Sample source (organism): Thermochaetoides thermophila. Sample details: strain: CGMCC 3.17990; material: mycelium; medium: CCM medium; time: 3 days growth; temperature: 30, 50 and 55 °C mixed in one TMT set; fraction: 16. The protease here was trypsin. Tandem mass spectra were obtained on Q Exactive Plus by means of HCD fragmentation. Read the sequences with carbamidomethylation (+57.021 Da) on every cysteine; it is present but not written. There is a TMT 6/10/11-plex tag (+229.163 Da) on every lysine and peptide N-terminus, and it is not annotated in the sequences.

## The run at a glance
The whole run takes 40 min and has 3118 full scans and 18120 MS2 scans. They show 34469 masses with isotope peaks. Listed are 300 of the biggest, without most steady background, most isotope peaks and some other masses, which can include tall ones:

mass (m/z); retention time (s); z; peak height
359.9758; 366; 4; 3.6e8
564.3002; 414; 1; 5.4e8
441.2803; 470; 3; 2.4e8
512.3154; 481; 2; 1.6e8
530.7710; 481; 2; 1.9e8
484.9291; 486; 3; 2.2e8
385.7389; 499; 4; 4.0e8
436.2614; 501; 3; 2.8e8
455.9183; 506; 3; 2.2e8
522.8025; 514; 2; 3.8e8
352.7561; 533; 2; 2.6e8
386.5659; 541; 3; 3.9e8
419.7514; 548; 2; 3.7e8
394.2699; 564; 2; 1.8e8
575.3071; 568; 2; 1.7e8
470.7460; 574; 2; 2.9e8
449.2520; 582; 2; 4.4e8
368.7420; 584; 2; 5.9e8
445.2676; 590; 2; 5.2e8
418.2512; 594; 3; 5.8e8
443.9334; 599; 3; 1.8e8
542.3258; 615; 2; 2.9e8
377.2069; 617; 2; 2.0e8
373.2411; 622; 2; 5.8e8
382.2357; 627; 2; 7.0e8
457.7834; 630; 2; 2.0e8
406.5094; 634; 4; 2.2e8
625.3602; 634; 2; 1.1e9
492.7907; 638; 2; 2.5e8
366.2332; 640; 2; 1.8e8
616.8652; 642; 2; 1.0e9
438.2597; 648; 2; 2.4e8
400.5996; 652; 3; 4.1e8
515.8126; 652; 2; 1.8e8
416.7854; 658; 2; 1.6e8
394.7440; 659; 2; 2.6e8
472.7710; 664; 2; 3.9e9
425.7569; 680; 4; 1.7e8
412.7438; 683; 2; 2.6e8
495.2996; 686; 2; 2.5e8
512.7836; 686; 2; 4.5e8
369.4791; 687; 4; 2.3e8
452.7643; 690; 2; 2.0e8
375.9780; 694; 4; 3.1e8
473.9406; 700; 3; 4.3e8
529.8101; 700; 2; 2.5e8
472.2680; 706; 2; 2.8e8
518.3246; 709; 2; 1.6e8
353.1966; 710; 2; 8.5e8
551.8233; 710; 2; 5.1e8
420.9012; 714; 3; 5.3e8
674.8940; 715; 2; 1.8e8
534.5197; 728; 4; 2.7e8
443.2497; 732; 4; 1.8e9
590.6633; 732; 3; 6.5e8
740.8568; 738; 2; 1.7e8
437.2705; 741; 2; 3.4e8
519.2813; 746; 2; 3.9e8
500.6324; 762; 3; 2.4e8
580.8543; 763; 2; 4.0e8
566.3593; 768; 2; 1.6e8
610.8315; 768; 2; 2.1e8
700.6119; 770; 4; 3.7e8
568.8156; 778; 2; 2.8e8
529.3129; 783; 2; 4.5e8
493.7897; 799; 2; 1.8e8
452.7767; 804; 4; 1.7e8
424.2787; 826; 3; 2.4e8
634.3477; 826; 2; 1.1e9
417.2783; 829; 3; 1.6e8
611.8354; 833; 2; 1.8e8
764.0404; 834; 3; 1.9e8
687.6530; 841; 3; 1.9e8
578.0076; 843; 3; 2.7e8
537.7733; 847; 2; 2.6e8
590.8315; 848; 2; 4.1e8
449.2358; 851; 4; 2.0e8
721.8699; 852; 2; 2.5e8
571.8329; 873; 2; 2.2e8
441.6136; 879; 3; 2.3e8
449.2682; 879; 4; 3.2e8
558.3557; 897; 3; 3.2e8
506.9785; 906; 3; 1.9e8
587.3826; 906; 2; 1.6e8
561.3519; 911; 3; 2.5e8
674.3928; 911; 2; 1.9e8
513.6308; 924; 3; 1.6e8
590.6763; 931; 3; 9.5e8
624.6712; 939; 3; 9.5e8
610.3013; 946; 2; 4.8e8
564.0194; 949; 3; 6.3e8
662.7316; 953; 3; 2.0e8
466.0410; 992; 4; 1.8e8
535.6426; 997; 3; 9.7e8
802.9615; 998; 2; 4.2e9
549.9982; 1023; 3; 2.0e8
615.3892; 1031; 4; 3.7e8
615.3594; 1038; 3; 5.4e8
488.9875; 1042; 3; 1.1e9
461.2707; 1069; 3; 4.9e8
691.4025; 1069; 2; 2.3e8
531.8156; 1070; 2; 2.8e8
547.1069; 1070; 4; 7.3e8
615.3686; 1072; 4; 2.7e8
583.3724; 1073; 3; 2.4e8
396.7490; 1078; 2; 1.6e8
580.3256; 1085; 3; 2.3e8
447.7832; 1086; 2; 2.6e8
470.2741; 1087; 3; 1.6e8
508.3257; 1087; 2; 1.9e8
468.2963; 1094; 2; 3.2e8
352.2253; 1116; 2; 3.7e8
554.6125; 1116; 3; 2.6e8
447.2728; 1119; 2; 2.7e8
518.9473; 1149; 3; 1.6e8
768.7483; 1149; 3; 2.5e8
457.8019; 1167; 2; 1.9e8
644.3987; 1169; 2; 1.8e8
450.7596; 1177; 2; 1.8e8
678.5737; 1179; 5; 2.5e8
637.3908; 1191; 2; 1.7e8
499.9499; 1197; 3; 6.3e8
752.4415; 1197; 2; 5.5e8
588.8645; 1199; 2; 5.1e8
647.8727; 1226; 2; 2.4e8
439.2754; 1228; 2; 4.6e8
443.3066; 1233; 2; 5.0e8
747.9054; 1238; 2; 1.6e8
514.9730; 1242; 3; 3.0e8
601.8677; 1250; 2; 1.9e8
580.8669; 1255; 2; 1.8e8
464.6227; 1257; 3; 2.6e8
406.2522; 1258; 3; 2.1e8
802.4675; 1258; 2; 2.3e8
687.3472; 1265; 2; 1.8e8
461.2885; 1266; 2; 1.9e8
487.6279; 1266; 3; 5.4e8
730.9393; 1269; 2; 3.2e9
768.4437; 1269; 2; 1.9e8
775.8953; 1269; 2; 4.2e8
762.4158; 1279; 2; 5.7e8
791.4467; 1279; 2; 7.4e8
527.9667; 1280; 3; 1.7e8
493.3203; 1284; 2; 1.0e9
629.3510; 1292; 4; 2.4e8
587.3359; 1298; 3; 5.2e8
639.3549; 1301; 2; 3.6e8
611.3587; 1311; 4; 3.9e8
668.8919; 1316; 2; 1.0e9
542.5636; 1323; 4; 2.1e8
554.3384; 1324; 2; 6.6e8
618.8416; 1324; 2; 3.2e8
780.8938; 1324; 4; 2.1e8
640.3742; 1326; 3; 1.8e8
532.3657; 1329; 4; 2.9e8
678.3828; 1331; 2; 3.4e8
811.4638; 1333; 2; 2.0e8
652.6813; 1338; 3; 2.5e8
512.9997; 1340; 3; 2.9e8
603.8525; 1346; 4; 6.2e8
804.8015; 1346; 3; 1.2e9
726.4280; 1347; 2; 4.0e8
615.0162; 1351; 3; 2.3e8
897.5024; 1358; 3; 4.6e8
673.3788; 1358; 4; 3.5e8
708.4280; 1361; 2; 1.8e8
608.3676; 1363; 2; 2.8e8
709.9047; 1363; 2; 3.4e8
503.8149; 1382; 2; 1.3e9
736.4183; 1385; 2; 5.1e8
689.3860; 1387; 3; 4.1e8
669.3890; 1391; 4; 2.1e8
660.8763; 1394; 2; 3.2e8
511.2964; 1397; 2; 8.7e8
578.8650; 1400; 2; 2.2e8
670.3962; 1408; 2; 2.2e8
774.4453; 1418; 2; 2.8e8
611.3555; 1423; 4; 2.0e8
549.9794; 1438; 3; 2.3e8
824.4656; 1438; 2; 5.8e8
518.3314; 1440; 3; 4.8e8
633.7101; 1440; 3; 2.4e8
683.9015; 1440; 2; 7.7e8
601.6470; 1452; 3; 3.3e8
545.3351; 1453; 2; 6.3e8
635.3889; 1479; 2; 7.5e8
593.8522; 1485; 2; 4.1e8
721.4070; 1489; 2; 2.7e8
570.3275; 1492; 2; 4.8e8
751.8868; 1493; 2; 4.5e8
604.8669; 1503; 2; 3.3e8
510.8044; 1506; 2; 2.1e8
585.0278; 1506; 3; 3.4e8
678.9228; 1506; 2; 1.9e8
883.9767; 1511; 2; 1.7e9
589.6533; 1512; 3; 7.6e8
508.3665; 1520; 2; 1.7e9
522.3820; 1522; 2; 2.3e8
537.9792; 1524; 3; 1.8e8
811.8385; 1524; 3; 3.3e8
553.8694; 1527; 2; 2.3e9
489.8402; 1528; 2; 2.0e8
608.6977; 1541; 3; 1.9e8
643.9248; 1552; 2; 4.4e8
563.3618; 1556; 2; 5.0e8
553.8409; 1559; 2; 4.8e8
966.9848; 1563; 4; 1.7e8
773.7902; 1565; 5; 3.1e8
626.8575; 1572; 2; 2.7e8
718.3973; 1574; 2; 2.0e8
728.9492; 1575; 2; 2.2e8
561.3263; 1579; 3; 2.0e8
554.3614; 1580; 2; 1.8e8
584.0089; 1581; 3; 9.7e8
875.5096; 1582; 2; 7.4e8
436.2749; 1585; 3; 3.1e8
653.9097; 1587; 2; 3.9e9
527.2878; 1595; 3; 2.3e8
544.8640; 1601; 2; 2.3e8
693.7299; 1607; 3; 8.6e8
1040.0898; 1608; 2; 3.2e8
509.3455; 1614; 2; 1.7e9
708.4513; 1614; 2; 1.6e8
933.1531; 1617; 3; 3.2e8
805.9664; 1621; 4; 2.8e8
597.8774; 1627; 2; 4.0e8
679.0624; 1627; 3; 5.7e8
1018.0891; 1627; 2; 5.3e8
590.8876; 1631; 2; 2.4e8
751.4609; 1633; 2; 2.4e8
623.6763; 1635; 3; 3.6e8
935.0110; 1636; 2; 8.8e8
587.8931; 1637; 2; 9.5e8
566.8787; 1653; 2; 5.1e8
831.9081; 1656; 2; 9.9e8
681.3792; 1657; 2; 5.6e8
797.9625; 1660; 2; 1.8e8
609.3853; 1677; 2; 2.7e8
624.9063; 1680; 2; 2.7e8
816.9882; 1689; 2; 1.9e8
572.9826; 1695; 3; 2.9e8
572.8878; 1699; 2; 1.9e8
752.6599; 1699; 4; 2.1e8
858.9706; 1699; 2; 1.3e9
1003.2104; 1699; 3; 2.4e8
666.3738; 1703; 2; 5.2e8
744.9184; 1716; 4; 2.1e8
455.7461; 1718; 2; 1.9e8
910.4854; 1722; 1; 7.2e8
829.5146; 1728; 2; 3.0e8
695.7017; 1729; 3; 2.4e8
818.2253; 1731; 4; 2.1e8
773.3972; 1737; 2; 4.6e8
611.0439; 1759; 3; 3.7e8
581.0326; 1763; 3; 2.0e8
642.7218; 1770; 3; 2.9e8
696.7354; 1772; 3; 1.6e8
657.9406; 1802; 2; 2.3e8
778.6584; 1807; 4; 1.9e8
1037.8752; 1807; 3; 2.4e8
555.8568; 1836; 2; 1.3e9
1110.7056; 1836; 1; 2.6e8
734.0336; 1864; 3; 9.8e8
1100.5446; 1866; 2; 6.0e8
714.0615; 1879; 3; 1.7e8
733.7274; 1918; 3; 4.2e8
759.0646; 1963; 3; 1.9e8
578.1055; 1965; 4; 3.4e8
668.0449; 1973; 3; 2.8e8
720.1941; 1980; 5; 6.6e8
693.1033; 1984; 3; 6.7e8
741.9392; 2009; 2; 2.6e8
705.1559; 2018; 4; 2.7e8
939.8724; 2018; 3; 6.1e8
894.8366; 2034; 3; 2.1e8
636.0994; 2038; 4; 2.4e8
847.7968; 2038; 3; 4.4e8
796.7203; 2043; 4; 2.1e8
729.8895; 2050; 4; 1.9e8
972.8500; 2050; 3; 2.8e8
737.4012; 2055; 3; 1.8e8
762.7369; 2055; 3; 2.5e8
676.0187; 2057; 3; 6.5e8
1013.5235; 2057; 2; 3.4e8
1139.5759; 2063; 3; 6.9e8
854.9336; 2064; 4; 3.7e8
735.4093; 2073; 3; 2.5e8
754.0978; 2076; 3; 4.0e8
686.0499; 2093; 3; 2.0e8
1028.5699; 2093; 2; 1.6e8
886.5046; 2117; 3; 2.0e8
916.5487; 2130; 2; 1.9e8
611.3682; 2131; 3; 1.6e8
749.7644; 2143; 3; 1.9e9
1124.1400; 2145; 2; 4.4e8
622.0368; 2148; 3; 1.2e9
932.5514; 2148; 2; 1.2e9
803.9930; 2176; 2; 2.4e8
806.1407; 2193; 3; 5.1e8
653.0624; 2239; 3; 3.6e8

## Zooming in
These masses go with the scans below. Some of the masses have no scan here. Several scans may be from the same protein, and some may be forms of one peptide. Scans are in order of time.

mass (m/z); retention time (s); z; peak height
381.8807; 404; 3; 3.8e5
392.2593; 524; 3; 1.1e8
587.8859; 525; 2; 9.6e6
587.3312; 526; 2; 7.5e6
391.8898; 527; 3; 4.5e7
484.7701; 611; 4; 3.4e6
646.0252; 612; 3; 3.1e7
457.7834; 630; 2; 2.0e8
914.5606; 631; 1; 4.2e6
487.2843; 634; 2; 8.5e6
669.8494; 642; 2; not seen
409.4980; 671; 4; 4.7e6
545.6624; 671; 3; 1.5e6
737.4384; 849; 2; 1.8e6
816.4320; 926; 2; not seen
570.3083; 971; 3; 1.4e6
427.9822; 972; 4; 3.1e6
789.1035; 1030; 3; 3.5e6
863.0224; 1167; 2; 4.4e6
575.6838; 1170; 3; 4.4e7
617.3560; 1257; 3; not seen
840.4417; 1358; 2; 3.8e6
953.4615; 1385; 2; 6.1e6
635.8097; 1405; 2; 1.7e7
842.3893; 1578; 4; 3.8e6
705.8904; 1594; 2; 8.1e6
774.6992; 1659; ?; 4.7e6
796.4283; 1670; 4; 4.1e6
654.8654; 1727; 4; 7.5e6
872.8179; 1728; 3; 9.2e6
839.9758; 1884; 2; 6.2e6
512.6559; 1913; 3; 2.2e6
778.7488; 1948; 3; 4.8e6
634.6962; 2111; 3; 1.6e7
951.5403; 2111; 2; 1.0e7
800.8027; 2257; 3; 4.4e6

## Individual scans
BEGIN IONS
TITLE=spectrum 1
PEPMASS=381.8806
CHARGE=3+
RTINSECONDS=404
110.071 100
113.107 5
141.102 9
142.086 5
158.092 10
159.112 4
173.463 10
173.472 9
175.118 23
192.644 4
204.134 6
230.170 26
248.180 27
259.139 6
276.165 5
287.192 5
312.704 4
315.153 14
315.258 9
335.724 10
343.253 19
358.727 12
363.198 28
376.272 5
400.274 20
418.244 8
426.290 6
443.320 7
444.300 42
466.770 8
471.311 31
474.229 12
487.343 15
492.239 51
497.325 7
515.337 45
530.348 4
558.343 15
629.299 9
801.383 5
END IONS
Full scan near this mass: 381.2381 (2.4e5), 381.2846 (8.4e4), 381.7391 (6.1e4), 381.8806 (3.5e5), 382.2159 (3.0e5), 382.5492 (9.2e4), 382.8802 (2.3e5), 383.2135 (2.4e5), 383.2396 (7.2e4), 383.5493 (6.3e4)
Best match: ITAHESTR
Confidence in the match: very high
Runners-up: n/a
Peak identities:
mz,ion
110.071,imm(H)
158.092,y1-NH3
175.118,y1
230.170,tag ion
259.139,y2-NH3
276.165,y2
315.153,y5(2+)
315.258,a1
343.253,b1
363.198,y3
426.290,b2-H2O
444.300,b2
474.229,y4-H2O
487.343,a3
492.239,y4
497.325,b3-H2O
515.337,b3
629.299,y5
801.383,y7

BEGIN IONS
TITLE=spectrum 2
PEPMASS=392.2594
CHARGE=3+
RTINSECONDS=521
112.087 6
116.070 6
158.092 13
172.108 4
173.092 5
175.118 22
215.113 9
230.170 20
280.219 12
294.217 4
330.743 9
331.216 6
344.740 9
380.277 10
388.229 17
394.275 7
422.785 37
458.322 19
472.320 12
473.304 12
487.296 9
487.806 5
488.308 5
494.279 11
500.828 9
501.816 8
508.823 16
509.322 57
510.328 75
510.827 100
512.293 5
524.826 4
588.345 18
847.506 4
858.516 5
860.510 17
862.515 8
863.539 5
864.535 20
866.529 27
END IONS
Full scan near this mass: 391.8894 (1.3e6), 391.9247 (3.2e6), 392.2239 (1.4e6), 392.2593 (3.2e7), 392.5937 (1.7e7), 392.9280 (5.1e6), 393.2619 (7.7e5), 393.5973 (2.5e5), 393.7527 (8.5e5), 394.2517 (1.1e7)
Best match: KTVGVGR
Confidence in the match: very high
Runners-up: n/a
Peak identities:
mz,ion
112.087,imm(R-NH3)
158.092,y1-NH3
175.118,y1
215.113,y2-NH3
230.170,tag ion
294.217,b1(2+)
344.740,b2(2+)
388.229,y4
394.275,b3(2+)
422.785,b4(2+)
472.320,b5(2+)
487.296,y5
500.828,b6(2+)
588.345,y6

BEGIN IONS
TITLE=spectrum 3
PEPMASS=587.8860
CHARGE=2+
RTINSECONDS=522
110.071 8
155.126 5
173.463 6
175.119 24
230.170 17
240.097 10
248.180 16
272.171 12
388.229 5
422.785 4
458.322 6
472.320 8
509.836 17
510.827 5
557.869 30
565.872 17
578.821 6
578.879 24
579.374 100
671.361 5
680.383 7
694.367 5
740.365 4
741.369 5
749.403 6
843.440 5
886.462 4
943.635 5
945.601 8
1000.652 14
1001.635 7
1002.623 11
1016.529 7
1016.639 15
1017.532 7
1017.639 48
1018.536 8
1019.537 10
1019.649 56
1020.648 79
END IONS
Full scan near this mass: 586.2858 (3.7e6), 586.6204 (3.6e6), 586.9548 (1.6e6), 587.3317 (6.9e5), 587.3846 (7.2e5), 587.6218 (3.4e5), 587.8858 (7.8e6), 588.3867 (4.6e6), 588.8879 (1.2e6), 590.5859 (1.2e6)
Same neutral mass as scan 2, in a different charge state and at about the same time. Recurring here: that scan's b4(2+), b5(2+), y1 and y4.
Best match: KTVGVGR
Confidence in the match: high
Runners-up: n/a
Peak identities:
mz,ion
175.119,y1
230.170,tag ion
388.229,y4
422.785,b4(2+)
472.320,b5(2+)
578.879,precursor-H2O(2+)
579.374,precursor-NH3(2+)
943.635,b5
1000.652,b6
Probable second peptide in the scan: TYPASHIR (2+), giving y6 680.383, b5 749.403, y7 843.440, b6 886.462

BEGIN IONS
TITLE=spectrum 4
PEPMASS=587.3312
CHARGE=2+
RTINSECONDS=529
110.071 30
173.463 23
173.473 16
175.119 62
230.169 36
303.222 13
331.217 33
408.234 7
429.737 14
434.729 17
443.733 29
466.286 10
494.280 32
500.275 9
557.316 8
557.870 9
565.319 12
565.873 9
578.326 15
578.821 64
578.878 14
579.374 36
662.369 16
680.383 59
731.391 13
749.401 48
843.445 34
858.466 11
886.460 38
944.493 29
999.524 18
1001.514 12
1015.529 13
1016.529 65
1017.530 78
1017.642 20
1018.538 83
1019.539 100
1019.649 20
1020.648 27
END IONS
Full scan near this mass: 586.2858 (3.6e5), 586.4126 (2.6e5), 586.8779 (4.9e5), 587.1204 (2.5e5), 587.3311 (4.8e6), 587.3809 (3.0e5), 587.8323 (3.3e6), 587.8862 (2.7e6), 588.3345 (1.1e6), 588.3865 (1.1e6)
Best match: TYPASHIR
Confidence in the match: very high
Runners-up: n/a
Peak identities:
mz,ion
110.071,imm(H)
175.119,y1
230.169,tag ion
303.222,a1
331.217,b1
408.234,y3-NH3
434.729,b6-H2O(2+)
443.733,b6(2+)
466.286,a2
494.280,b2
500.275,b7(2+)
565.319,y5-H2O
578.326,precursor-H2O(2+)
578.821,precursor-NH3(2+)
662.369,b4
680.383,y6
731.391,b5-H2O
749.401,b5
843.445,y7
858.466,a6
886.460,b6

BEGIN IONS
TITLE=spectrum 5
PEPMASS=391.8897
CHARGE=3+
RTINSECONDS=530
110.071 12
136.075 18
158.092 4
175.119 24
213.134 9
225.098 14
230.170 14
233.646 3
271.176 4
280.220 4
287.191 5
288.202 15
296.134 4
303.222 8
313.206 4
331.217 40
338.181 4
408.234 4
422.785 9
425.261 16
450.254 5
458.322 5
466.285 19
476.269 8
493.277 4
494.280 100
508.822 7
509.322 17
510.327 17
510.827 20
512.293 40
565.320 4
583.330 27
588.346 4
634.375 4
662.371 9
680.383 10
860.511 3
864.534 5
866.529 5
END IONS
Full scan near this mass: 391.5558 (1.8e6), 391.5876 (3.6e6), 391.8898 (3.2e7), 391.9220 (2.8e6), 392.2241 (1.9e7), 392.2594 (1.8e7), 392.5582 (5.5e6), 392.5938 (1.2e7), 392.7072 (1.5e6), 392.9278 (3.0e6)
The same neutral mass as scan 4, in a different charge state and at about the same time. Shared peaks include scan 4's b1, b2, b4, y1 and y6.
Best match: TYPASHIR
Confidence in the match: very high
Runners-up: n/a
Peak identities:
mz,ion
110.071,imm(H)
136.075,imm(Y)
158.092,y1-NH3
175.119,y1
213.134,y3(2+)
225.098,int. SH
230.170,tag ion
271.176,y2-NH3
288.202,y2
296.134,int. ASH
303.222,a1
331.217,b1
338.181,int. SHI
408.234,y3-NH3
425.261,y3
466.285,a2
476.269,b2-H2O
494.280,b2
512.293,y4
565.320,y5-H2O
583.330,y5
634.375,a4
662.371,b4
680.383,y6

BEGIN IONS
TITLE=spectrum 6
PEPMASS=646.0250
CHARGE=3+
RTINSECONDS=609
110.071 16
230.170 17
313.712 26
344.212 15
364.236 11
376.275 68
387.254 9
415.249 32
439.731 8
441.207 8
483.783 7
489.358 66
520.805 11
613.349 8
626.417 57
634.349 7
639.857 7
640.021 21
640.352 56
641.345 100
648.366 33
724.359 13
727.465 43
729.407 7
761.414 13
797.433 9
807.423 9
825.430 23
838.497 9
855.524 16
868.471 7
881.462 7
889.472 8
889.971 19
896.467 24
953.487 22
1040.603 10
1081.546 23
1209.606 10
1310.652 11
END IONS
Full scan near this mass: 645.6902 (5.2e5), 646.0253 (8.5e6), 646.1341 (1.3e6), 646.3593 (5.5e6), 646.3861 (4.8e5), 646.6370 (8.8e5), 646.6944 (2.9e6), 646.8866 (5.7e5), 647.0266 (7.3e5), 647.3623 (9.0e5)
Best match: NAPEPSAGQQTHIK
Confidence in the match: very high
Runners-up: n/a
Peak identities:
mz,ion
110.071,imm(H)
230.170,tag ion
313.712,y3(2+)
344.212,b1
364.236,y4(2+)
376.275,y1
387.254,a2
415.249,b2
441.207,int. PSAGQ
483.783,y6-NH3(2+)
489.358,y2
520.805,y7(2+)
613.349,a4
626.417,y3
639.857,y10-NH3(2+)
640.021,precursor-H2O(3+)
640.352,precursor-NH3(3+)
641.345,b4
648.366,y10(2+)
724.359,b12(2+)
727.465,y4
761.414,y12(2+)
797.433,a6
807.423,b6-H2O
825.430,b6
838.497,y5-NH3
855.524,y5
868.471,a7
896.467,b7
953.487,b8
1040.603,y7
1081.546,b9
1209.606,b10
1310.652,b11

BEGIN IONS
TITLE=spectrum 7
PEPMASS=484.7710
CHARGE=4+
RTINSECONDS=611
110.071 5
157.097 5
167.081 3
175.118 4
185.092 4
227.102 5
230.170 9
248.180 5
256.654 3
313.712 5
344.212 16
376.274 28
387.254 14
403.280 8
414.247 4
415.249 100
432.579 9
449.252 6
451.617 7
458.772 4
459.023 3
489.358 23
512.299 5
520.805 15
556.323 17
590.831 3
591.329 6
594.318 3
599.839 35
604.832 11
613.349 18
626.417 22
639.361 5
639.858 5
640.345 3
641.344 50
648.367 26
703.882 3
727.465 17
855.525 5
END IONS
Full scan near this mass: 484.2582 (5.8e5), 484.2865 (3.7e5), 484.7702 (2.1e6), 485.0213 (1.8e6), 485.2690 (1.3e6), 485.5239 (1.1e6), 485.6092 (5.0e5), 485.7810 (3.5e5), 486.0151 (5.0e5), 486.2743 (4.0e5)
The same neutral mass as scan 6, at another charge and at about the same time. Recurring here: scan 6's y1, y2, y3, y3(2+), y4, y5, y7(2+) and y10(2+).
Best match: NAPEPSAGQQTHIK
Confidence in the match: very high
Runners-up: n/a
Peak identities:
mz,ion
110.071,imm(H)
157.097,int. PS-CO
167.081,int. PS-H2O
185.092,int. PS
227.102,int. PE
230.170,tag ion
313.712,y3(2+)
344.212,b1
376.274,y1
387.254,a2
415.249,b2
432.579,y10(3+)
489.358,y2
512.299,b3
520.805,y7(2+)
556.323,y8(2+)
590.831,y9-H2O(2+)
591.329,y9-NH3(2+)
599.839,y9(2+)
613.349,a4
626.417,y3
639.361,y10-H2O(2+)
639.858,y10-NH3(2+)
641.344,b4
648.367,y10(2+)
703.882,y11-H2O(2+)
727.465,y4
855.525,y5

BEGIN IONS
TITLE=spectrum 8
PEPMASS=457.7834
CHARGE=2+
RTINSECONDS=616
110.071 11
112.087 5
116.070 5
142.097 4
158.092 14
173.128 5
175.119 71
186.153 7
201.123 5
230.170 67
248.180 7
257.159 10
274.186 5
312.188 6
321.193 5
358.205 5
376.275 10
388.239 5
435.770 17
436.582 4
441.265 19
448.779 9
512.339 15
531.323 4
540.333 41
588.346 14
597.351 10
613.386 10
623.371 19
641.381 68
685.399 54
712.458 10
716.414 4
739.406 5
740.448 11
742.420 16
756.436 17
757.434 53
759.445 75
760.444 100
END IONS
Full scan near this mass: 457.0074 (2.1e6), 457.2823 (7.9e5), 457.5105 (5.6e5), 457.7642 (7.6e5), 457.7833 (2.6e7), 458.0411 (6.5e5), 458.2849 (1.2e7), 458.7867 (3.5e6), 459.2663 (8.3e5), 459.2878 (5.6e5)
Best match: PGGVTVR
Confidence in the match: very high
Runners-up: n/a
Peak identities:
mz,ion
112.087,imm(R-NH3)
158.092,y1-NH3
175.119,y1
230.170,tag ion
257.159,y2-NH3
274.186,y2
358.205,y3-NH3
441.265,b3
448.779,precursor-H2O(2+)
512.339,a4
531.323,y5
540.333,b4
588.346,y6
613.386,a5
623.371,b5-H2O
641.381,b5
712.458,a6
740.448,b6

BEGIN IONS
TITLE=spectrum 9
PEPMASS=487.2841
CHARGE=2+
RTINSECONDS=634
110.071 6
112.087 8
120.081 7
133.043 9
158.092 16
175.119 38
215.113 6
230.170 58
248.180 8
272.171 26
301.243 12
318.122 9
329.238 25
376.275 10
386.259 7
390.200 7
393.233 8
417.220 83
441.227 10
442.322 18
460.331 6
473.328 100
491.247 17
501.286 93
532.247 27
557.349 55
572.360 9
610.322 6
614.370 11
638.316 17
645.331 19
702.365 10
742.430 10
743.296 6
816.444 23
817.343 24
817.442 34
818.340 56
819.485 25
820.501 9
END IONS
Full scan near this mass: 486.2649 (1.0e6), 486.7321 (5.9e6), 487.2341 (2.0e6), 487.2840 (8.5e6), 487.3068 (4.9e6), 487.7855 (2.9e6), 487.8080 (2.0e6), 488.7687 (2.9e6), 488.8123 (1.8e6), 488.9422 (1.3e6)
Best match: VLDANGR
Confidence in the match: very high
Runners-up: n/a
Peak identities:
mz,ion
112.087,imm(R-NH3)
158.092,y1-NH3
175.119,y1
215.113,y2-NH3
230.170,tag ion
301.243,a1
329.238,b1
417.220,y4
442.322,b2
532.247,y5
557.349,b3
645.331,y6
742.430,b5

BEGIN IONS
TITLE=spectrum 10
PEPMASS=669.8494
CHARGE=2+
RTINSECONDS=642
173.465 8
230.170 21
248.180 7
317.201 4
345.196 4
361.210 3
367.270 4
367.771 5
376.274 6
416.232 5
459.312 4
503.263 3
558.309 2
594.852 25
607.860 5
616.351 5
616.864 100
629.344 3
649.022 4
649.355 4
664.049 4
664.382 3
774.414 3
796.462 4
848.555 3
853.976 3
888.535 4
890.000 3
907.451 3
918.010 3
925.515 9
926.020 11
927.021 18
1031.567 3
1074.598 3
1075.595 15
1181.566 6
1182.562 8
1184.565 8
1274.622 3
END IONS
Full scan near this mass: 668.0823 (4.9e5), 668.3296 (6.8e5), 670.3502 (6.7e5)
Best match: MACGENAK
Confidence in the match: high
Runners-up: n/a
Peak identities:
mz,ion
230.170,tag ion
361.210,b1
376.274,y1
907.451,y6

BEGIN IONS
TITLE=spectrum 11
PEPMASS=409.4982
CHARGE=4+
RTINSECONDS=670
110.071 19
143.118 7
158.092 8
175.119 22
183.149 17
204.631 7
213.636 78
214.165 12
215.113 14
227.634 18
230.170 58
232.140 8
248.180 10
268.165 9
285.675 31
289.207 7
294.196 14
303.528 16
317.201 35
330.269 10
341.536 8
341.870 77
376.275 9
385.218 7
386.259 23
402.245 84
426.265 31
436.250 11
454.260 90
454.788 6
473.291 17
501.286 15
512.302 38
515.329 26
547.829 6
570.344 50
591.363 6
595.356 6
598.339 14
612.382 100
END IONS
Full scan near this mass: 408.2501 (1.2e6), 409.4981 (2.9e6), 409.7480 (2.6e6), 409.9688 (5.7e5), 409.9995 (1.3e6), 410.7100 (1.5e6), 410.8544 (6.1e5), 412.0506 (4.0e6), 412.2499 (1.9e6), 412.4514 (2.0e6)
Best match: SHPKDPIGIGR
Confidence in the match: very high
Runners-up: n/a
Peak identities:
mz,ion
110.071,imm(H)
158.092,y1-NH3
175.119,y1
215.113,y2-NH3
227.634,b2(2+)
230.170,tag ion
232.140,y2
268.165,int. PIG
289.207,a1
303.528,b4(3+)
317.201,b1
341.870,b5(3+)
385.218,y4-NH3
402.245,y4
426.265,a2
436.250,b2-H2O
454.260,b2
454.788,b4(2+)
473.291,int. KD
512.302,b5(2+)
515.329,y5
570.344,int. PKD
591.363,y9(2+)
595.356,y6-NH3
612.382,y6

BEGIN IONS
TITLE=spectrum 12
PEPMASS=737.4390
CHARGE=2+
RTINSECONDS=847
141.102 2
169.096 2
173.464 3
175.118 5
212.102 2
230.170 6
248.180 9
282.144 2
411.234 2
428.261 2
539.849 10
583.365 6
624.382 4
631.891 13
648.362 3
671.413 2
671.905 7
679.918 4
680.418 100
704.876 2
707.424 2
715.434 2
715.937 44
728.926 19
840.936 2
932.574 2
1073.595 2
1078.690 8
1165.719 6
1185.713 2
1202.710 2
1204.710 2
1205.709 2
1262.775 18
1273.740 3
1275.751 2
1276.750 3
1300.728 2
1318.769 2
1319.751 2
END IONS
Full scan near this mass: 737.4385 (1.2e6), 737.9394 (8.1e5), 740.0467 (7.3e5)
Best match: none found

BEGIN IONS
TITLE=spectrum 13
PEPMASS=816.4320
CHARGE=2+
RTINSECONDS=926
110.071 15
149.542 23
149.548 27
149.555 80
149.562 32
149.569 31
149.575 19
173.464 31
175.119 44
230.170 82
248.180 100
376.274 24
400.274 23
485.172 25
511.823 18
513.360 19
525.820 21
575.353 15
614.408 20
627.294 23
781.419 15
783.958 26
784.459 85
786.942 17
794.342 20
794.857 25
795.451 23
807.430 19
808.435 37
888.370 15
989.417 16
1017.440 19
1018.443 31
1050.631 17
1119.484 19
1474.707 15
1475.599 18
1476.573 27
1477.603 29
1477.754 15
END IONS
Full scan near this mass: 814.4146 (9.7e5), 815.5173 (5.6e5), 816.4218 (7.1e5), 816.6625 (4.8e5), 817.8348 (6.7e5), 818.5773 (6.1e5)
Best match: GLLTPGEYHSGDR selected as M+1
Confidence in the match: low
Runners-up: n/a
Peak identities:
mz,ion
110.071,imm(H)
175.119,y1
230.170,tag ion
400.274,b2
513.360,b3
614.408,b4
1017.440,y9
1018.443,y9 isotope

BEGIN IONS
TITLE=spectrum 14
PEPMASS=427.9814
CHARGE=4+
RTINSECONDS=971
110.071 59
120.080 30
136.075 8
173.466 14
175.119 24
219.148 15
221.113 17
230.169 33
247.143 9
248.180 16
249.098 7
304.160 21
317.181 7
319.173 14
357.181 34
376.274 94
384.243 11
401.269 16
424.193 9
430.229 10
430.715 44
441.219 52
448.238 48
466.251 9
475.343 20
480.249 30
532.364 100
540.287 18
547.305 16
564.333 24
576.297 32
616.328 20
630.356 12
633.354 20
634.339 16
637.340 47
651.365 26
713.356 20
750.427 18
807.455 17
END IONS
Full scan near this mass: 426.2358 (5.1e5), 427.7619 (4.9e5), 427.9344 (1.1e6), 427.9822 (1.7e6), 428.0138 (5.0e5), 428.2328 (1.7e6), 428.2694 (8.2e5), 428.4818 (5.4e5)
Best match: W[+31.9898]QHFVLPVHER
Confidence in the match: high
Runners-up: n/a
Peak identities:
mz,ion
110.071,imm(H)
120.080,imm(F)
175.119,y1
219.148,int. FV-CO
221.113,y3(2+)
230.169,tag ion
247.143,int. FV
304.160,y2
319.173,y5(2+)
357.181,b3(2+)
424.193,y3-NH3
430.715,b4(2+)
441.219,y3
448.238,b1
480.249,b5(2+)
540.287,y4
576.297,b2
637.340,y5
713.356,b3
750.427,y6

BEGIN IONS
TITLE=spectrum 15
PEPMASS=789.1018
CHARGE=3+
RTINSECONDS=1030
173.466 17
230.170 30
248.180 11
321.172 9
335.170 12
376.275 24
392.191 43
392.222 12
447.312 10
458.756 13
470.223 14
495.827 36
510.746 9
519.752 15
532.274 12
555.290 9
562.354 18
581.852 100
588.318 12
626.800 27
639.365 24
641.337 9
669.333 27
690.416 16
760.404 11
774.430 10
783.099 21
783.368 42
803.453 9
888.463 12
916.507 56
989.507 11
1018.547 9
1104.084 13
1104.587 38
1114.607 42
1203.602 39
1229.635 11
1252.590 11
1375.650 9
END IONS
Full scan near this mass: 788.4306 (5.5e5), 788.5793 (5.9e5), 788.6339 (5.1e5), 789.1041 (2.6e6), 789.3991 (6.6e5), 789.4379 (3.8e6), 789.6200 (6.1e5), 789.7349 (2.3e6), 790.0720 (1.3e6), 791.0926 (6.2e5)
Best match: TQETAGATVN[+0.9840]GDKWAK
Confidence in the match: very high
Runners-up: n/a
Peak identities:
mz,ion
230.170,tag ion
376.275,y1
447.312,y2
495.827,y4(2+)
581.852,y6(2+)
588.318,b3
639.365,y7(2+)
760.404,b5
783.099,precursor-H2O(3+)
803.453,y11(2+)
888.463,b7
989.507,b8
1203.602,b10
1375.650,b12

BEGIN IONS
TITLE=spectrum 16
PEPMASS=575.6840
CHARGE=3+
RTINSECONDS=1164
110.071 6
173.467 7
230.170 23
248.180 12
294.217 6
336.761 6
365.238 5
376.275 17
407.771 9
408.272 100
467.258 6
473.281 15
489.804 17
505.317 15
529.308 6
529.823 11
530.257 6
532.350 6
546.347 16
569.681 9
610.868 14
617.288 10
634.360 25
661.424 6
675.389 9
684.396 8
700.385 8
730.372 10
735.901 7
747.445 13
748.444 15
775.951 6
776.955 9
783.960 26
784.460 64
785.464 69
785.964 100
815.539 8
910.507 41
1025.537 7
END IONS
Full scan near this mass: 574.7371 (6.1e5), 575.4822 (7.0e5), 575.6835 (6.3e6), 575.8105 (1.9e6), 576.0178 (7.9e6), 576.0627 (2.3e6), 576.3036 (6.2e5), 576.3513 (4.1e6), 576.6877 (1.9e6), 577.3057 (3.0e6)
Best match: KIDYLEEK
Confidence in the match: very high
Runners-up: n/a
Peak identities:
mz,ion
230.170,tag ion
294.217,b1(2+)
376.275,y1
408.272,b3(2+)
489.804,b4(2+)
505.317,y2
546.347,b5(2+)
569.681,precursor-H2O(3+)
610.868,b6(2+)
634.360,y3
675.389,b7(2+)
747.445,y4
815.539,b3
910.507,y5
1025.537,y6

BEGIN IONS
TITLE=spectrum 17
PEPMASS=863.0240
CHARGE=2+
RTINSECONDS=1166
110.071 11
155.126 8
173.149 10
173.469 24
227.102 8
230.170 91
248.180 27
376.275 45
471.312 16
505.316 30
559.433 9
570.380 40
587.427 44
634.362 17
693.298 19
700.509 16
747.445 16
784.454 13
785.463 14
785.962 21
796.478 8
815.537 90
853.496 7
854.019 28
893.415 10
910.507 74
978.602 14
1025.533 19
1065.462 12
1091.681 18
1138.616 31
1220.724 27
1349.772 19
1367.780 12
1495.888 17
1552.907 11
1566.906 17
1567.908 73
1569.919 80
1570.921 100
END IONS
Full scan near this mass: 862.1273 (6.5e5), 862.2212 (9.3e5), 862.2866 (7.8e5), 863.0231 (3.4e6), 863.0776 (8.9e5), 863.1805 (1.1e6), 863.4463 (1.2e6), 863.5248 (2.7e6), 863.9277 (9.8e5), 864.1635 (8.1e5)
The same neutral mass as scan 16, in a different charge state and at about the same time. Recurring here: that scan's b3, y1, y2, y3, y4, y5 and y6.
Best match: KIDYLEEK
Confidence in the match: very high
Runners-up: n/a
Peak identities:
mz,ion
230.170,tag ion
376.275,y1
505.316,y2
559.433,a1
587.427,b1
634.362,y3
700.509,b2
747.445,y4
815.537,b3
854.019,precursor-H2O(2+)
910.507,y5
978.602,b4
1025.533,y6
1091.681,b5
1138.616,y7
1220.724,b6
1349.772,b7

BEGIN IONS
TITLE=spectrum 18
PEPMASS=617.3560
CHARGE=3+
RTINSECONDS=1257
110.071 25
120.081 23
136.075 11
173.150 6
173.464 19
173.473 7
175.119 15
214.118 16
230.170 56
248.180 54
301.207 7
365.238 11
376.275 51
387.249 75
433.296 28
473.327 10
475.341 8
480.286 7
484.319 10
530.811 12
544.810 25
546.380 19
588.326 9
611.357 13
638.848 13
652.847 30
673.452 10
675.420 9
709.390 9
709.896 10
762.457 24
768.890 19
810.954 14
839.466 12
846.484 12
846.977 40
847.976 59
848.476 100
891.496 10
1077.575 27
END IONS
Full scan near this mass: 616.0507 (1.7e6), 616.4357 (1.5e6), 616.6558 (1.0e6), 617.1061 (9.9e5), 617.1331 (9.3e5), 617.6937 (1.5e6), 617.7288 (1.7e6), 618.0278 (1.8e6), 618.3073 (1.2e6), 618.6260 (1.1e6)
Best match: AKDWESEIGK
Confidence in the match: very high
Runners-up: n/a
Peak identities:
mz,ion
230.170,tag ion
301.207,b1
376.275,y1
387.249,b3(2+)
433.296,y2
480.286,b4(2+)
544.810,b5(2+)
546.380,y3
588.326,b6(2+)
611.357,precursor-H2O(3+)
652.847,b7(2+)
675.420,y4
709.390,b8(2+)
709.896,b8(2+) isotope
762.457,y5
891.496,y6
1077.575,y7

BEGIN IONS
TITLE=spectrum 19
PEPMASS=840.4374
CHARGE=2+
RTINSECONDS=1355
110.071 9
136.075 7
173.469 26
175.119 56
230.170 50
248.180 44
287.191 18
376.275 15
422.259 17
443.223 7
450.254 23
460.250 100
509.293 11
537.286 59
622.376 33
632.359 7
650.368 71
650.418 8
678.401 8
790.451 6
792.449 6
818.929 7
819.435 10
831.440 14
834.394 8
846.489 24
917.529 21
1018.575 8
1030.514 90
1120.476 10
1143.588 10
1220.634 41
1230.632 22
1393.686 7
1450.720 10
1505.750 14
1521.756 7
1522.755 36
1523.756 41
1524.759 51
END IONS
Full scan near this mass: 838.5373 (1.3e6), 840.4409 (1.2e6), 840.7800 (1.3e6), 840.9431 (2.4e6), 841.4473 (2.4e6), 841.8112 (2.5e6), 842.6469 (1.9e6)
Best match: GYSLPVATSDLGDR
Confidence in the match: high
Runners-up: n/a
Peak identities:
mz,ion
136.075,imm(Y)
175.119,y1
230.170,tag ion
287.191,b1
422.259,a2
443.223,y4-NH3
450.254,b2
460.250,y4
509.293,a3
537.286,b3
622.376,a4
632.359,b4-H2O
650.368,b4
831.440,precursor-H2O(2+)
834.394,y8
846.489,b6
917.529,b7
1018.575,b8
1030.514,y10
1143.588,y11
1220.634,b10
1230.632,y12
1393.686,y13

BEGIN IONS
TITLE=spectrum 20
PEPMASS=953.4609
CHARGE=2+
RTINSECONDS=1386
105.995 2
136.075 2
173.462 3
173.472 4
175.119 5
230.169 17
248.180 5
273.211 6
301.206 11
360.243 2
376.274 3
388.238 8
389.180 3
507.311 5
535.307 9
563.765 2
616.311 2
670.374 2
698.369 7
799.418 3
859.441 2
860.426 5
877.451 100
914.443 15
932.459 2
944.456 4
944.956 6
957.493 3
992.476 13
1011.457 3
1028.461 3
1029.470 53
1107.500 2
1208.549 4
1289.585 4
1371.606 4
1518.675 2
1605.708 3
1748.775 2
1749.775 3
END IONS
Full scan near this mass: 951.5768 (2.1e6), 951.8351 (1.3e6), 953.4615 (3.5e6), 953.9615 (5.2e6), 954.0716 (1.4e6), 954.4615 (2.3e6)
Best match: ASFYTDDPYQNLSR
Confidence in the match: very high
Runners-up: n/a
Peak identities:
mz,ion
136.075,imm(Y)
175.119,y1
230.169,tag ion
273.211,a1
301.206,b1
360.243,a2
388.238,b2
389.180,int. PYQ
507.311,a3
535.307,b3
616.311,int. PYQNL
670.374,a4
698.369,b4
799.418,b5
859.441,y7-H2O
860.426,y7-NH3
877.451,y7
914.443,b6
944.456,precursor-H2O(2+)
944.956,precursor-H2O(2+) isotope
992.476,y8
1011.457,b7-H2O
1029.470,b7
1107.500,y9
1208.549,y10
1289.585,b9
1371.606,y11
1518.675,y12
1605.708,y13

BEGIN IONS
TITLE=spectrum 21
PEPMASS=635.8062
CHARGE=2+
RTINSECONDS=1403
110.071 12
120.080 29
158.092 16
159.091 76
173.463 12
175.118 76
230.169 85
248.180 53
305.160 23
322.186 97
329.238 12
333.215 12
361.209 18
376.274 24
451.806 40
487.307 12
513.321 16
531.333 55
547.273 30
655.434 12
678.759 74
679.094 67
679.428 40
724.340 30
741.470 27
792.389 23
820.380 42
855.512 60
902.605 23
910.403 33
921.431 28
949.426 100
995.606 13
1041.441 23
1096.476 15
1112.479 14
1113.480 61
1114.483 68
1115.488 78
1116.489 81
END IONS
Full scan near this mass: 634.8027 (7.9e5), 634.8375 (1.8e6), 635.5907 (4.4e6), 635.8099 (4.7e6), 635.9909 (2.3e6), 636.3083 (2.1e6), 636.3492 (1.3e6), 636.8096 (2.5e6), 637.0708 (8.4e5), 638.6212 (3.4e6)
Best match: MGESWEFR
Confidence in the match: very high
Runners-up: n/a
Peak identities:
mz,ion
120.080,imm(F)
158.092,y1-NH3
159.091,imm(W)
175.118,y1
230.169,tag ion
305.160,y2-NH3
322.186,y2
333.215,a1
361.209,b1
547.273,b3
724.340,y5
792.389,a5
820.380,b5
910.403,y7
921.431,a6
949.426,b6

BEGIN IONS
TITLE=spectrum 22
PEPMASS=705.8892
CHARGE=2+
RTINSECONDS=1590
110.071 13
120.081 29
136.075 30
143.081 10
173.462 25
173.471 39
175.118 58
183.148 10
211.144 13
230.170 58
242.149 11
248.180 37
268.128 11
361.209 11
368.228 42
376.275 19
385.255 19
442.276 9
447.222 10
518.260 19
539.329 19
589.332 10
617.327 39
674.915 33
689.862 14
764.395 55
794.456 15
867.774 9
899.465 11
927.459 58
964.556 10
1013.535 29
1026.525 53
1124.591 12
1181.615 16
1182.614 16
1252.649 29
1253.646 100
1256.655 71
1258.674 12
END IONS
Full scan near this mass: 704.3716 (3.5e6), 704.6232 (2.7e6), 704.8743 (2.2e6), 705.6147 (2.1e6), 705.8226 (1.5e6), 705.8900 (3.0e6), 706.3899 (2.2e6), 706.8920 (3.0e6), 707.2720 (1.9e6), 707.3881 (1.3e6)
Best match: GCAVFYVPLR
Confidence in the match: very high
Runners-up: n/a
Peak identities:
mz,ion
120.081,imm(F)
136.075,imm(Y)
175.118,y1
183.148,int. PL-CO
211.144,int. PL
230.170,tag ion
368.228,y3-NH3
385.255,y3
447.222,b2
518.260,b3
589.332,a4
617.327,b4
764.395,b5
794.456,y6
899.465,a6
927.459,b6
964.556,y8
1026.525,b7
1124.591,y9

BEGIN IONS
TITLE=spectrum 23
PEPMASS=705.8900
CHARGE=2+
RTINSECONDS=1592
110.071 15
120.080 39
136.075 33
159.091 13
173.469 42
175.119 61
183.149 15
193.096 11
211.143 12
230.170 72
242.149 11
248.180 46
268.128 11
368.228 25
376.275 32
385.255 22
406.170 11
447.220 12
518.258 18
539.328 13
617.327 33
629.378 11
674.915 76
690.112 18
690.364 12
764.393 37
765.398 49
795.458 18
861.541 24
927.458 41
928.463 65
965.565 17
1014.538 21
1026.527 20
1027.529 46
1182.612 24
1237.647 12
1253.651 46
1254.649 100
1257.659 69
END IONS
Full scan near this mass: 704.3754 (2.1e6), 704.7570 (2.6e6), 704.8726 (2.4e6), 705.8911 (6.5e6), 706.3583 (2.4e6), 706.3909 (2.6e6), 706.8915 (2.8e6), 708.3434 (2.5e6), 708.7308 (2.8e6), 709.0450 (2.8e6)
Same precursor as scan 22 and at about the same time. The peaks in common include that scan's b2, b3, b4, b5, b6, b7, y1 and y3.
Best match: GCAVFYVPLR
Confidence in the match: very high
Runners-up: n/a
Peak identities:
mz,ion
120.080,imm(F)
136.075,imm(Y)
175.119,y1
230.170,tag ion
368.228,y3-NH3
385.255,y3
447.220,b2
518.258,b3
617.327,b4
764.393,b5
927.458,b6
1026.527,b7

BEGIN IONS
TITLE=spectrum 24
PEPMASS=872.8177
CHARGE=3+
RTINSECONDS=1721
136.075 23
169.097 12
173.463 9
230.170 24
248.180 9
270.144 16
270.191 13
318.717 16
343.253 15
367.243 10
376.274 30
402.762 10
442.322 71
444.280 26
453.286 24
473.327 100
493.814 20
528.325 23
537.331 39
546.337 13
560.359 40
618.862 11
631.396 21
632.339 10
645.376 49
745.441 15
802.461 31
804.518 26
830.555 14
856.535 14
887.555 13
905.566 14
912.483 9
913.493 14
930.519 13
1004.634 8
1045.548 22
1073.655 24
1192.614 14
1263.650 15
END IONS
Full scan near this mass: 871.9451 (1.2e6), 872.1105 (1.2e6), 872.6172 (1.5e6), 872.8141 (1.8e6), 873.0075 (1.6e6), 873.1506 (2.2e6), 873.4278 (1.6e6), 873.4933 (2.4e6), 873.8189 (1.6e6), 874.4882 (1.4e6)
Best match: LVPPPATVSYVAFDQGNASPK
Confidence in the match: very high
Runners-up: n/a
Peak identities:
mz,ion
136.075,imm(Y)
169.097,int. PA
230.170,tag ion
270.144,int. PAT
343.253,b1
376.274,y1
442.322,b2
473.327,y2
560.359,y3
631.396,y4
745.441,y5
802.461,y6
804.518,b6
887.555,b7-H2O
905.566,b7
913.493,y7-NH3
930.519,y7
1004.634,b8
1045.548,y8
1073.655,b9-H2O
1192.614,y9
1263.650,y10

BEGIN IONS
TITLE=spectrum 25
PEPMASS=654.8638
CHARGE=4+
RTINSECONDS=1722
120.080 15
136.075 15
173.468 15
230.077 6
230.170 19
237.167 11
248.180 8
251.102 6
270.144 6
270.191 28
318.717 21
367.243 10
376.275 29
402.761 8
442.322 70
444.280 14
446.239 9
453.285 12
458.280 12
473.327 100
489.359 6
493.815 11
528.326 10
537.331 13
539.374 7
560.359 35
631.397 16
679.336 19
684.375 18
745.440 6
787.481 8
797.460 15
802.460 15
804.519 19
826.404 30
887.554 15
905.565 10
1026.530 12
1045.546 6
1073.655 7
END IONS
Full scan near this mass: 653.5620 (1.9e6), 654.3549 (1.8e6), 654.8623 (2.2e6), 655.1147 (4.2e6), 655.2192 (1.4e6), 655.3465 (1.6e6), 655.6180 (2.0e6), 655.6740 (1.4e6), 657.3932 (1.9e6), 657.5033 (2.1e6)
The same neutral mass as scan 24, at another charge and at about the same time. Recurring here: scan 24's b7, y1, y2, y3, y4, y5, y6 and y8.
Best match: LVPPPATVSYVAFDQGNASPK
Confidence in the match: very high
Runners-up: n/a
Peak identities:
mz,ion
120.080,imm(F)
136.075,imm(Y)
230.170,tag ion
237.167,y2(2+)
251.102,int. SY
270.144,int. PAT
376.275,y1
442.322,b2
473.327,y2
539.374,b3
560.359,y3
631.397,y4
745.440,y5
802.460,y6
804.519,b6
887.554,b7-H2O
905.565,b7
1045.546,y8
1073.655,b9-H2O

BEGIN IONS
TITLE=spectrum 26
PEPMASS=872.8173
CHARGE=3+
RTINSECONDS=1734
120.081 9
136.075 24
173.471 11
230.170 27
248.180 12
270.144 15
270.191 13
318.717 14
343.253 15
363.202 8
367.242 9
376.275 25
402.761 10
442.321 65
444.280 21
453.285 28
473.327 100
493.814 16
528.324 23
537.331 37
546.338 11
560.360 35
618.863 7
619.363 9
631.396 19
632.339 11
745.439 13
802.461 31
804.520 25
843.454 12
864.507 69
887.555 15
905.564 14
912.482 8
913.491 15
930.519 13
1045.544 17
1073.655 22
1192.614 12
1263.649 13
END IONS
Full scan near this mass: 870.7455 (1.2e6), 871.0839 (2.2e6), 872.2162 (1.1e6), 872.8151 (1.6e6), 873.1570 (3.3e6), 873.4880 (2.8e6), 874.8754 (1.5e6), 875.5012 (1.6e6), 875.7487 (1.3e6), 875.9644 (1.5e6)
The same precursor as scan 24 and at about the same time. Shared peaks include scan 24's y3, y4, y5, y6, y7, y8, y9 and y10.
Best match: LVPPPATVSYVAFDQGNASPK
Confidence in the match: very high
Runners-up: n/a
Peak identities:
mz,ion
120.081,imm(F)
136.075,imm(Y)
230.170,tag ion
270.144,int. PAT
343.253,b1
363.202,int. PPPA
376.275,y1
442.321,b2
473.327,y2
560.360,y3
631.396,y4
745.439,y5
802.461,y6
804.520,b6
887.555,b7-H2O
905.564,b7
913.491,y7-NH3
930.519,y7
1045.544,y8
1073.655,b9-H2O
1192.614,y9
1263.649,y10

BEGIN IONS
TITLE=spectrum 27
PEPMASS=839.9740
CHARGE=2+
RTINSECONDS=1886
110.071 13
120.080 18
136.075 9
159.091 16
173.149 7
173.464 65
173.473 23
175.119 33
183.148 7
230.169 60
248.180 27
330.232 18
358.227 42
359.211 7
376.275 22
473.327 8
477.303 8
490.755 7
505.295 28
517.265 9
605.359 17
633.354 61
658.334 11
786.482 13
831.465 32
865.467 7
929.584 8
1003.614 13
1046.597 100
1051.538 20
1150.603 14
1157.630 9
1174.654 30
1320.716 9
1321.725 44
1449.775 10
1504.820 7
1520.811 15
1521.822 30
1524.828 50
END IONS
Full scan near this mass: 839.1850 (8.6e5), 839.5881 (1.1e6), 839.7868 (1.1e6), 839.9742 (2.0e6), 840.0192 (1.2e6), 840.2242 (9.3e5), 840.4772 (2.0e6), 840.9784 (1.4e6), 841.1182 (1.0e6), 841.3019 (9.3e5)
Best match: QFQPYSAVVAALR
Confidence in the match: very high
Runners-up: n/a
Peak identities:
mz,ion
120.080,imm(F)
136.075,imm(Y)
175.119,y1
230.169,tag ion
330.232,a1
358.227,b1
477.303,a2
505.295,b2
605.359,a3
633.354,b3
786.482,y8
831.465,precursor-NH3(2+)
1046.597,y10
1051.538,b7
1150.603,b8
1157.630,y11-NH3
1174.654,y11
1320.716,b10
1321.725,y12
1504.820,b12

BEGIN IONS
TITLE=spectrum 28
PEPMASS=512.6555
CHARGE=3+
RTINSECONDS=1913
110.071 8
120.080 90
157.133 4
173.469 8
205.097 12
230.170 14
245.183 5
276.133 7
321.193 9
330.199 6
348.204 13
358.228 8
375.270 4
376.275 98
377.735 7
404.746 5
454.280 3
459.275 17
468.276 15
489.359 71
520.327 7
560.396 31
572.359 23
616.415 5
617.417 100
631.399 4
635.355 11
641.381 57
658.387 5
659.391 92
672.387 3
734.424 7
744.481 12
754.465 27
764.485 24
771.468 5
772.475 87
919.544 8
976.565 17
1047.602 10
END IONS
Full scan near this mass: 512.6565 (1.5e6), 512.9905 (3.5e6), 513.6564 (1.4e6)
Best match: QTLSLFGALK
Confidence in the match: very high
Runners-up: n/a
Peak identities:
mz,ion
120.080,imm(F)
205.097,int. FG
230.170,tag ion
245.183,y2(2+)
276.133,int. FGA
358.228,b1
376.275,y1
459.275,b2
489.359,y2
560.396,y3
572.359,b3
617.417,y4
631.399,a4
641.381,b4-H2O
659.391,b4
744.481,a5
754.465,b5-H2O
764.485,y5
772.475,b5
919.544,b6
976.565,b7
1047.602,b8

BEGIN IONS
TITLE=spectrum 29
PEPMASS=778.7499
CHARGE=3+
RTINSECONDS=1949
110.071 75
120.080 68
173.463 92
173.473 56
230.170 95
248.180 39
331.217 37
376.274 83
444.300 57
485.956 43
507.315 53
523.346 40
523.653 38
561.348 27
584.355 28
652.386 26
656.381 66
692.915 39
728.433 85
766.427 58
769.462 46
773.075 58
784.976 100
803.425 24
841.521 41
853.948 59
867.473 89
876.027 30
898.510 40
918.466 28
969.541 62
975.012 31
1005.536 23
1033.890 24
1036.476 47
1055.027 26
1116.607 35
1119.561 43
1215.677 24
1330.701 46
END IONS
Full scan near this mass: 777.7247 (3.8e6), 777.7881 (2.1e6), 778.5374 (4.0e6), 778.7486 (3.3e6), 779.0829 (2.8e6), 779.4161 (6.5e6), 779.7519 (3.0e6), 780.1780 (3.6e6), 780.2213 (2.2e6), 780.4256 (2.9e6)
Best match: TIPDLEAFVDHTNEFK
Confidence in the match: very high
Runners-up: n/a
Peak identities:
mz,ion
110.071,imm(H)
120.080,imm(F)
230.170,tag ion
331.217,b1
376.274,y1
444.300,b2
523.346,y2
652.386,y3
656.381,b4
766.427,y4
769.462,b5
773.075,precursor-NH3(3+)
867.473,y5
898.510,b6
969.541,b7
1116.607,b8
1119.561,y7
1215.677,b9
1330.701,b10

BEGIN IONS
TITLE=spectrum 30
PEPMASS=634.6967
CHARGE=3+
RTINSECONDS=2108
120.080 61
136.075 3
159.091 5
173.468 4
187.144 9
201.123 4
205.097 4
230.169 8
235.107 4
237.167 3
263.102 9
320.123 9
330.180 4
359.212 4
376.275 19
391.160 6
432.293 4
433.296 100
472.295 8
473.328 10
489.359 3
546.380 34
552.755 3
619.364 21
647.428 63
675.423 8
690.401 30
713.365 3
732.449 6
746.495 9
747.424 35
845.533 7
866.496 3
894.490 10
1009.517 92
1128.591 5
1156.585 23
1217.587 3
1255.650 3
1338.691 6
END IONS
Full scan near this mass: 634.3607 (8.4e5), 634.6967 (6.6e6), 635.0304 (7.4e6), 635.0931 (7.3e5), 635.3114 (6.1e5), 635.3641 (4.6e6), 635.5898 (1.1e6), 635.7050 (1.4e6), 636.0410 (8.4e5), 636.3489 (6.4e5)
Best match: ELFAGFDFVTIGK
Confidence in the match: very high
Runners-up: n/a
Peak identities:
mz,ion
120.080,imm(F)
201.123,int. VT
205.097,int. GF
230.169,tag ion
235.107,int. FD-CO
263.102,int. FD
320.123,int. GFD
359.212,b1
376.275,y1
391.160,int. AGFD
433.296,y2
472.295,b2
546.380,y3
619.364,b3
647.428,y4
690.401,b4
746.495,y5
747.424,b5
866.496,a6
894.490,b6
1009.517,b7
1128.591,a8
1156.585,b8
1255.650,b9
1338.691,b10-H2O

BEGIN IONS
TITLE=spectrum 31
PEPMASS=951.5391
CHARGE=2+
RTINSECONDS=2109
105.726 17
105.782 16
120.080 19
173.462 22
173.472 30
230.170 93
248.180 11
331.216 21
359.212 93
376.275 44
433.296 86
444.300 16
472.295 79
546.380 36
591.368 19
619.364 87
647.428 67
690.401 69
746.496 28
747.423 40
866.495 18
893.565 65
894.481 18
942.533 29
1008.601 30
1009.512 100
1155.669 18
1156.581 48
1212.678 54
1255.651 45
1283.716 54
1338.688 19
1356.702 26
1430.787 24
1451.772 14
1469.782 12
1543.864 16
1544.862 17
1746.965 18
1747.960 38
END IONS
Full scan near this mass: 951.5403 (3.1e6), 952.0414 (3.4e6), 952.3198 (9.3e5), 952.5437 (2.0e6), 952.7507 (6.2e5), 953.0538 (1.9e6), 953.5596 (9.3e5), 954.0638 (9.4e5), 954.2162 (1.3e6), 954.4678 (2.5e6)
The same neutral mass as scan 30, in a different charge state and at about the same time. Recurring here: scan 30's b7, b8, b9, y1, y2, y3, y4 and y5.
Best match: ELFAGFDFVTIGK
Confidence in the match: very high
Runners-up: n/a
Peak identities:
mz,ion
120.080,imm(F)
230.170,tag ion
331.216,a1
359.212,b1
376.275,y1
433.296,y2
444.300,a2
472.295,b2
546.380,y3
591.368,a3
619.364,b3
647.428,y4
690.401,b4
746.496,y5
747.423,b5
893.565,y6
942.533,precursor-H2O(2+)
1009.512,b7
1156.581,b8
1212.678,y9
1255.651,b9
1283.716,y10
1338.688,b10-H2O
1356.702,b10
1430.787,y11
1451.772,b11-H2O
1469.782,b11
1543.864,y12
1544.862,y12 isotope

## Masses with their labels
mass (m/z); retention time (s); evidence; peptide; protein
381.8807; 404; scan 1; ITAHESTR; RRM domain-containing protein (G0SBZ4)
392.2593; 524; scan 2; KTVGVGR; 40S ribosomal protein S19-like protein (G0SFK8)
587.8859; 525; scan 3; KTVGVGR; 40S ribosomal protein S19-like protein (G0SFK8)
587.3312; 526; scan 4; TYPASHIR; Amidohydrolase-related domain-containing protein (G0S318)
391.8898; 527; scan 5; TYPASHIR; Amidohydrolase-related domain-containing protein (G0S318)
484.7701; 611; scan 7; NAPEPSAGQQTHIK; Putative pyridoxal phosphate binding protein (G0SG06)
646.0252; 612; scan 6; NAPEPSAGQQTHIK; Putative pyridoxal phosphate binding protein (G0SG06)
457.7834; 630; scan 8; PGGVTVR; 40S ribosomal protein S19-like protein (G0SFK8)
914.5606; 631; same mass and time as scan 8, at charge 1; PGGVTVR; 40S ribosomal protein S19-like protein (G0SFK8)
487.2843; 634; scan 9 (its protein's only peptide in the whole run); VLDANGR; Putative oxysterol-binding protein (G0S1U9) (rests on one peptide)
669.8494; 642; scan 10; MACGENAK; Amidohydrolase-related domain-containing protein (G0S318)
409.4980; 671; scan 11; SHPKDPIGIGR; Amidohydrolase-related domain-containing protein (G0S318)
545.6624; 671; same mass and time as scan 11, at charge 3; SHPKDPIGIGR; Amidohydrolase-related domain-containing protein (G0S318)
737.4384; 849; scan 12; unknown; -
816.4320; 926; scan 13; GLLTPGEYHSGDR selected as M+1 (only a guess); glucan endo-1,3-beta-D-glucosidase (G0RZS2), if the peptide is right
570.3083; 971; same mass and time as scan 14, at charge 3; W[+31.9898]QHFVLPVHER; HTH La-type RNA-binding domain-containing protein (G0S0G5)
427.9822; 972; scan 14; W[+31.9898]QHFVLPVHER; HTH La-type RNA-binding domain-containing protein (G0S0G5)
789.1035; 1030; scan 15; TQETAGATVN[+0.9840]GDKWAK; HTH La-type RNA-binding domain-containing protein (G0S0G5)
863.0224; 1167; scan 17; KIDYLEEK; Uncharacterized protein (G0S574)
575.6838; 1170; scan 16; KIDYLEEK; Uncharacterized protein (G0S574)
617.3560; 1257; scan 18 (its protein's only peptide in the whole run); AKDWESEIGK; Pirin-like protein (G0RXY5) (rests on one peptide)
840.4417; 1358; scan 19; GYSLPVATSDLGDR; glucan endo-1,3-beta-D-glucosidase (G0RZS2)
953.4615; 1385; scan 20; ASFYTDDPYQNLSR; glucan endo-1,3-beta-D-glucosidase (G0RZS2)
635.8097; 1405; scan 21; MGESWEFR; Amidohydrolase-related domain-containing protein (G0S318)
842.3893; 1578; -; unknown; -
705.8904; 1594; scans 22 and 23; GCAVFYVPLR; Putative pyridoxal phosphate binding protein (G0SG06)
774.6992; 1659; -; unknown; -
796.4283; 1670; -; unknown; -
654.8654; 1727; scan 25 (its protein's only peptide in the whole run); LVPPPATVSYVAFDQGNASPK; Putative ER to golgi transport protein (G0S2F3) (rests on one peptide)
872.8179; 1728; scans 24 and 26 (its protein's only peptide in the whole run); LVPPPATVSYVAFDQGNASPK; Putative ER to golgi transport protein (G0S2F3) (rests on one peptide)
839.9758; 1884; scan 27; QFQPYSAVVAALR; Uncharacterized protein (G0S574)
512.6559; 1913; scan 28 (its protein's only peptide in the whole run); QTLSLFGALK; C2H2-type domain-containing protein (G0S0A4) (rests on one peptide)
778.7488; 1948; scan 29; TIPDLEAFVDHTNEFK; Amidohydrolase-related domain-containing protein (G0S318)
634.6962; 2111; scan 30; ELFAGFDFVTIGK; RRM domain-containing protein (G0SBZ4)
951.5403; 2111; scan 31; ELFAGFDFVTIGK; RRM domain-containing protein (G0SBZ4)
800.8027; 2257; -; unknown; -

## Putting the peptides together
- Scans 1, 30 and 31: 2 peptides of RRM domain-containing protein (CTHT_0055330, G0SBZ4, Chaetomium thermophilum). These scans cover residues 210-222 and 224-231 of its 370 residues.
- Scans 2, 3 and 8: 2 peptides of 40S ribosomal protein S19-like protein (CTHT_0071200, G0SFK8, Chaetomium thermophilum). These scans cover residues 2-8 and 69-75 of its 153 residues.
- Scans 4, 5, 10, 11, 21 and 29: 5 peptides of Amidohydrolase-related domain-containing protein (CTHT_0019320, G0S318, Chaetomium thermophilum). These scans cover residues 96-106, 294-301, 316-323, 380-395 and 829-836 of its 984 residues.
- Scans 6, 7, 22 and 23: 2 peptides of Putative pyridoxal phosphate binding protein (CTHT_0064590, G0SG06, Chaetomium thermophilum). These scans cover residues 211-224 and 606-615 of its 869 residues.
- Scans 14 and 15: 2 peptides of HTH La-type RNA-binding domain-containing protein (CTHT_0009940, G0S0G5, Chaetomium thermophilum). These scans cover residues 220-235 and 730-740 of its 1051 residues.
- Scans 16, 17 and 27: 2 peptides of Uncharacterized protein (CTHT_0032500, G0S574, Chaetomium thermophilum). These scans cover residues 133-145 and 259-266 of its 408 residues.
- Scans 19 and 20: 2 peptides of glucan endo-1,3-beta-D-glucosidase (CTHT_0003990, G0RZS2, Chaetomium thermophilum). These scans cover residues 210-223 and 551-564 of its 716 residues. Scan 13 may belong here too.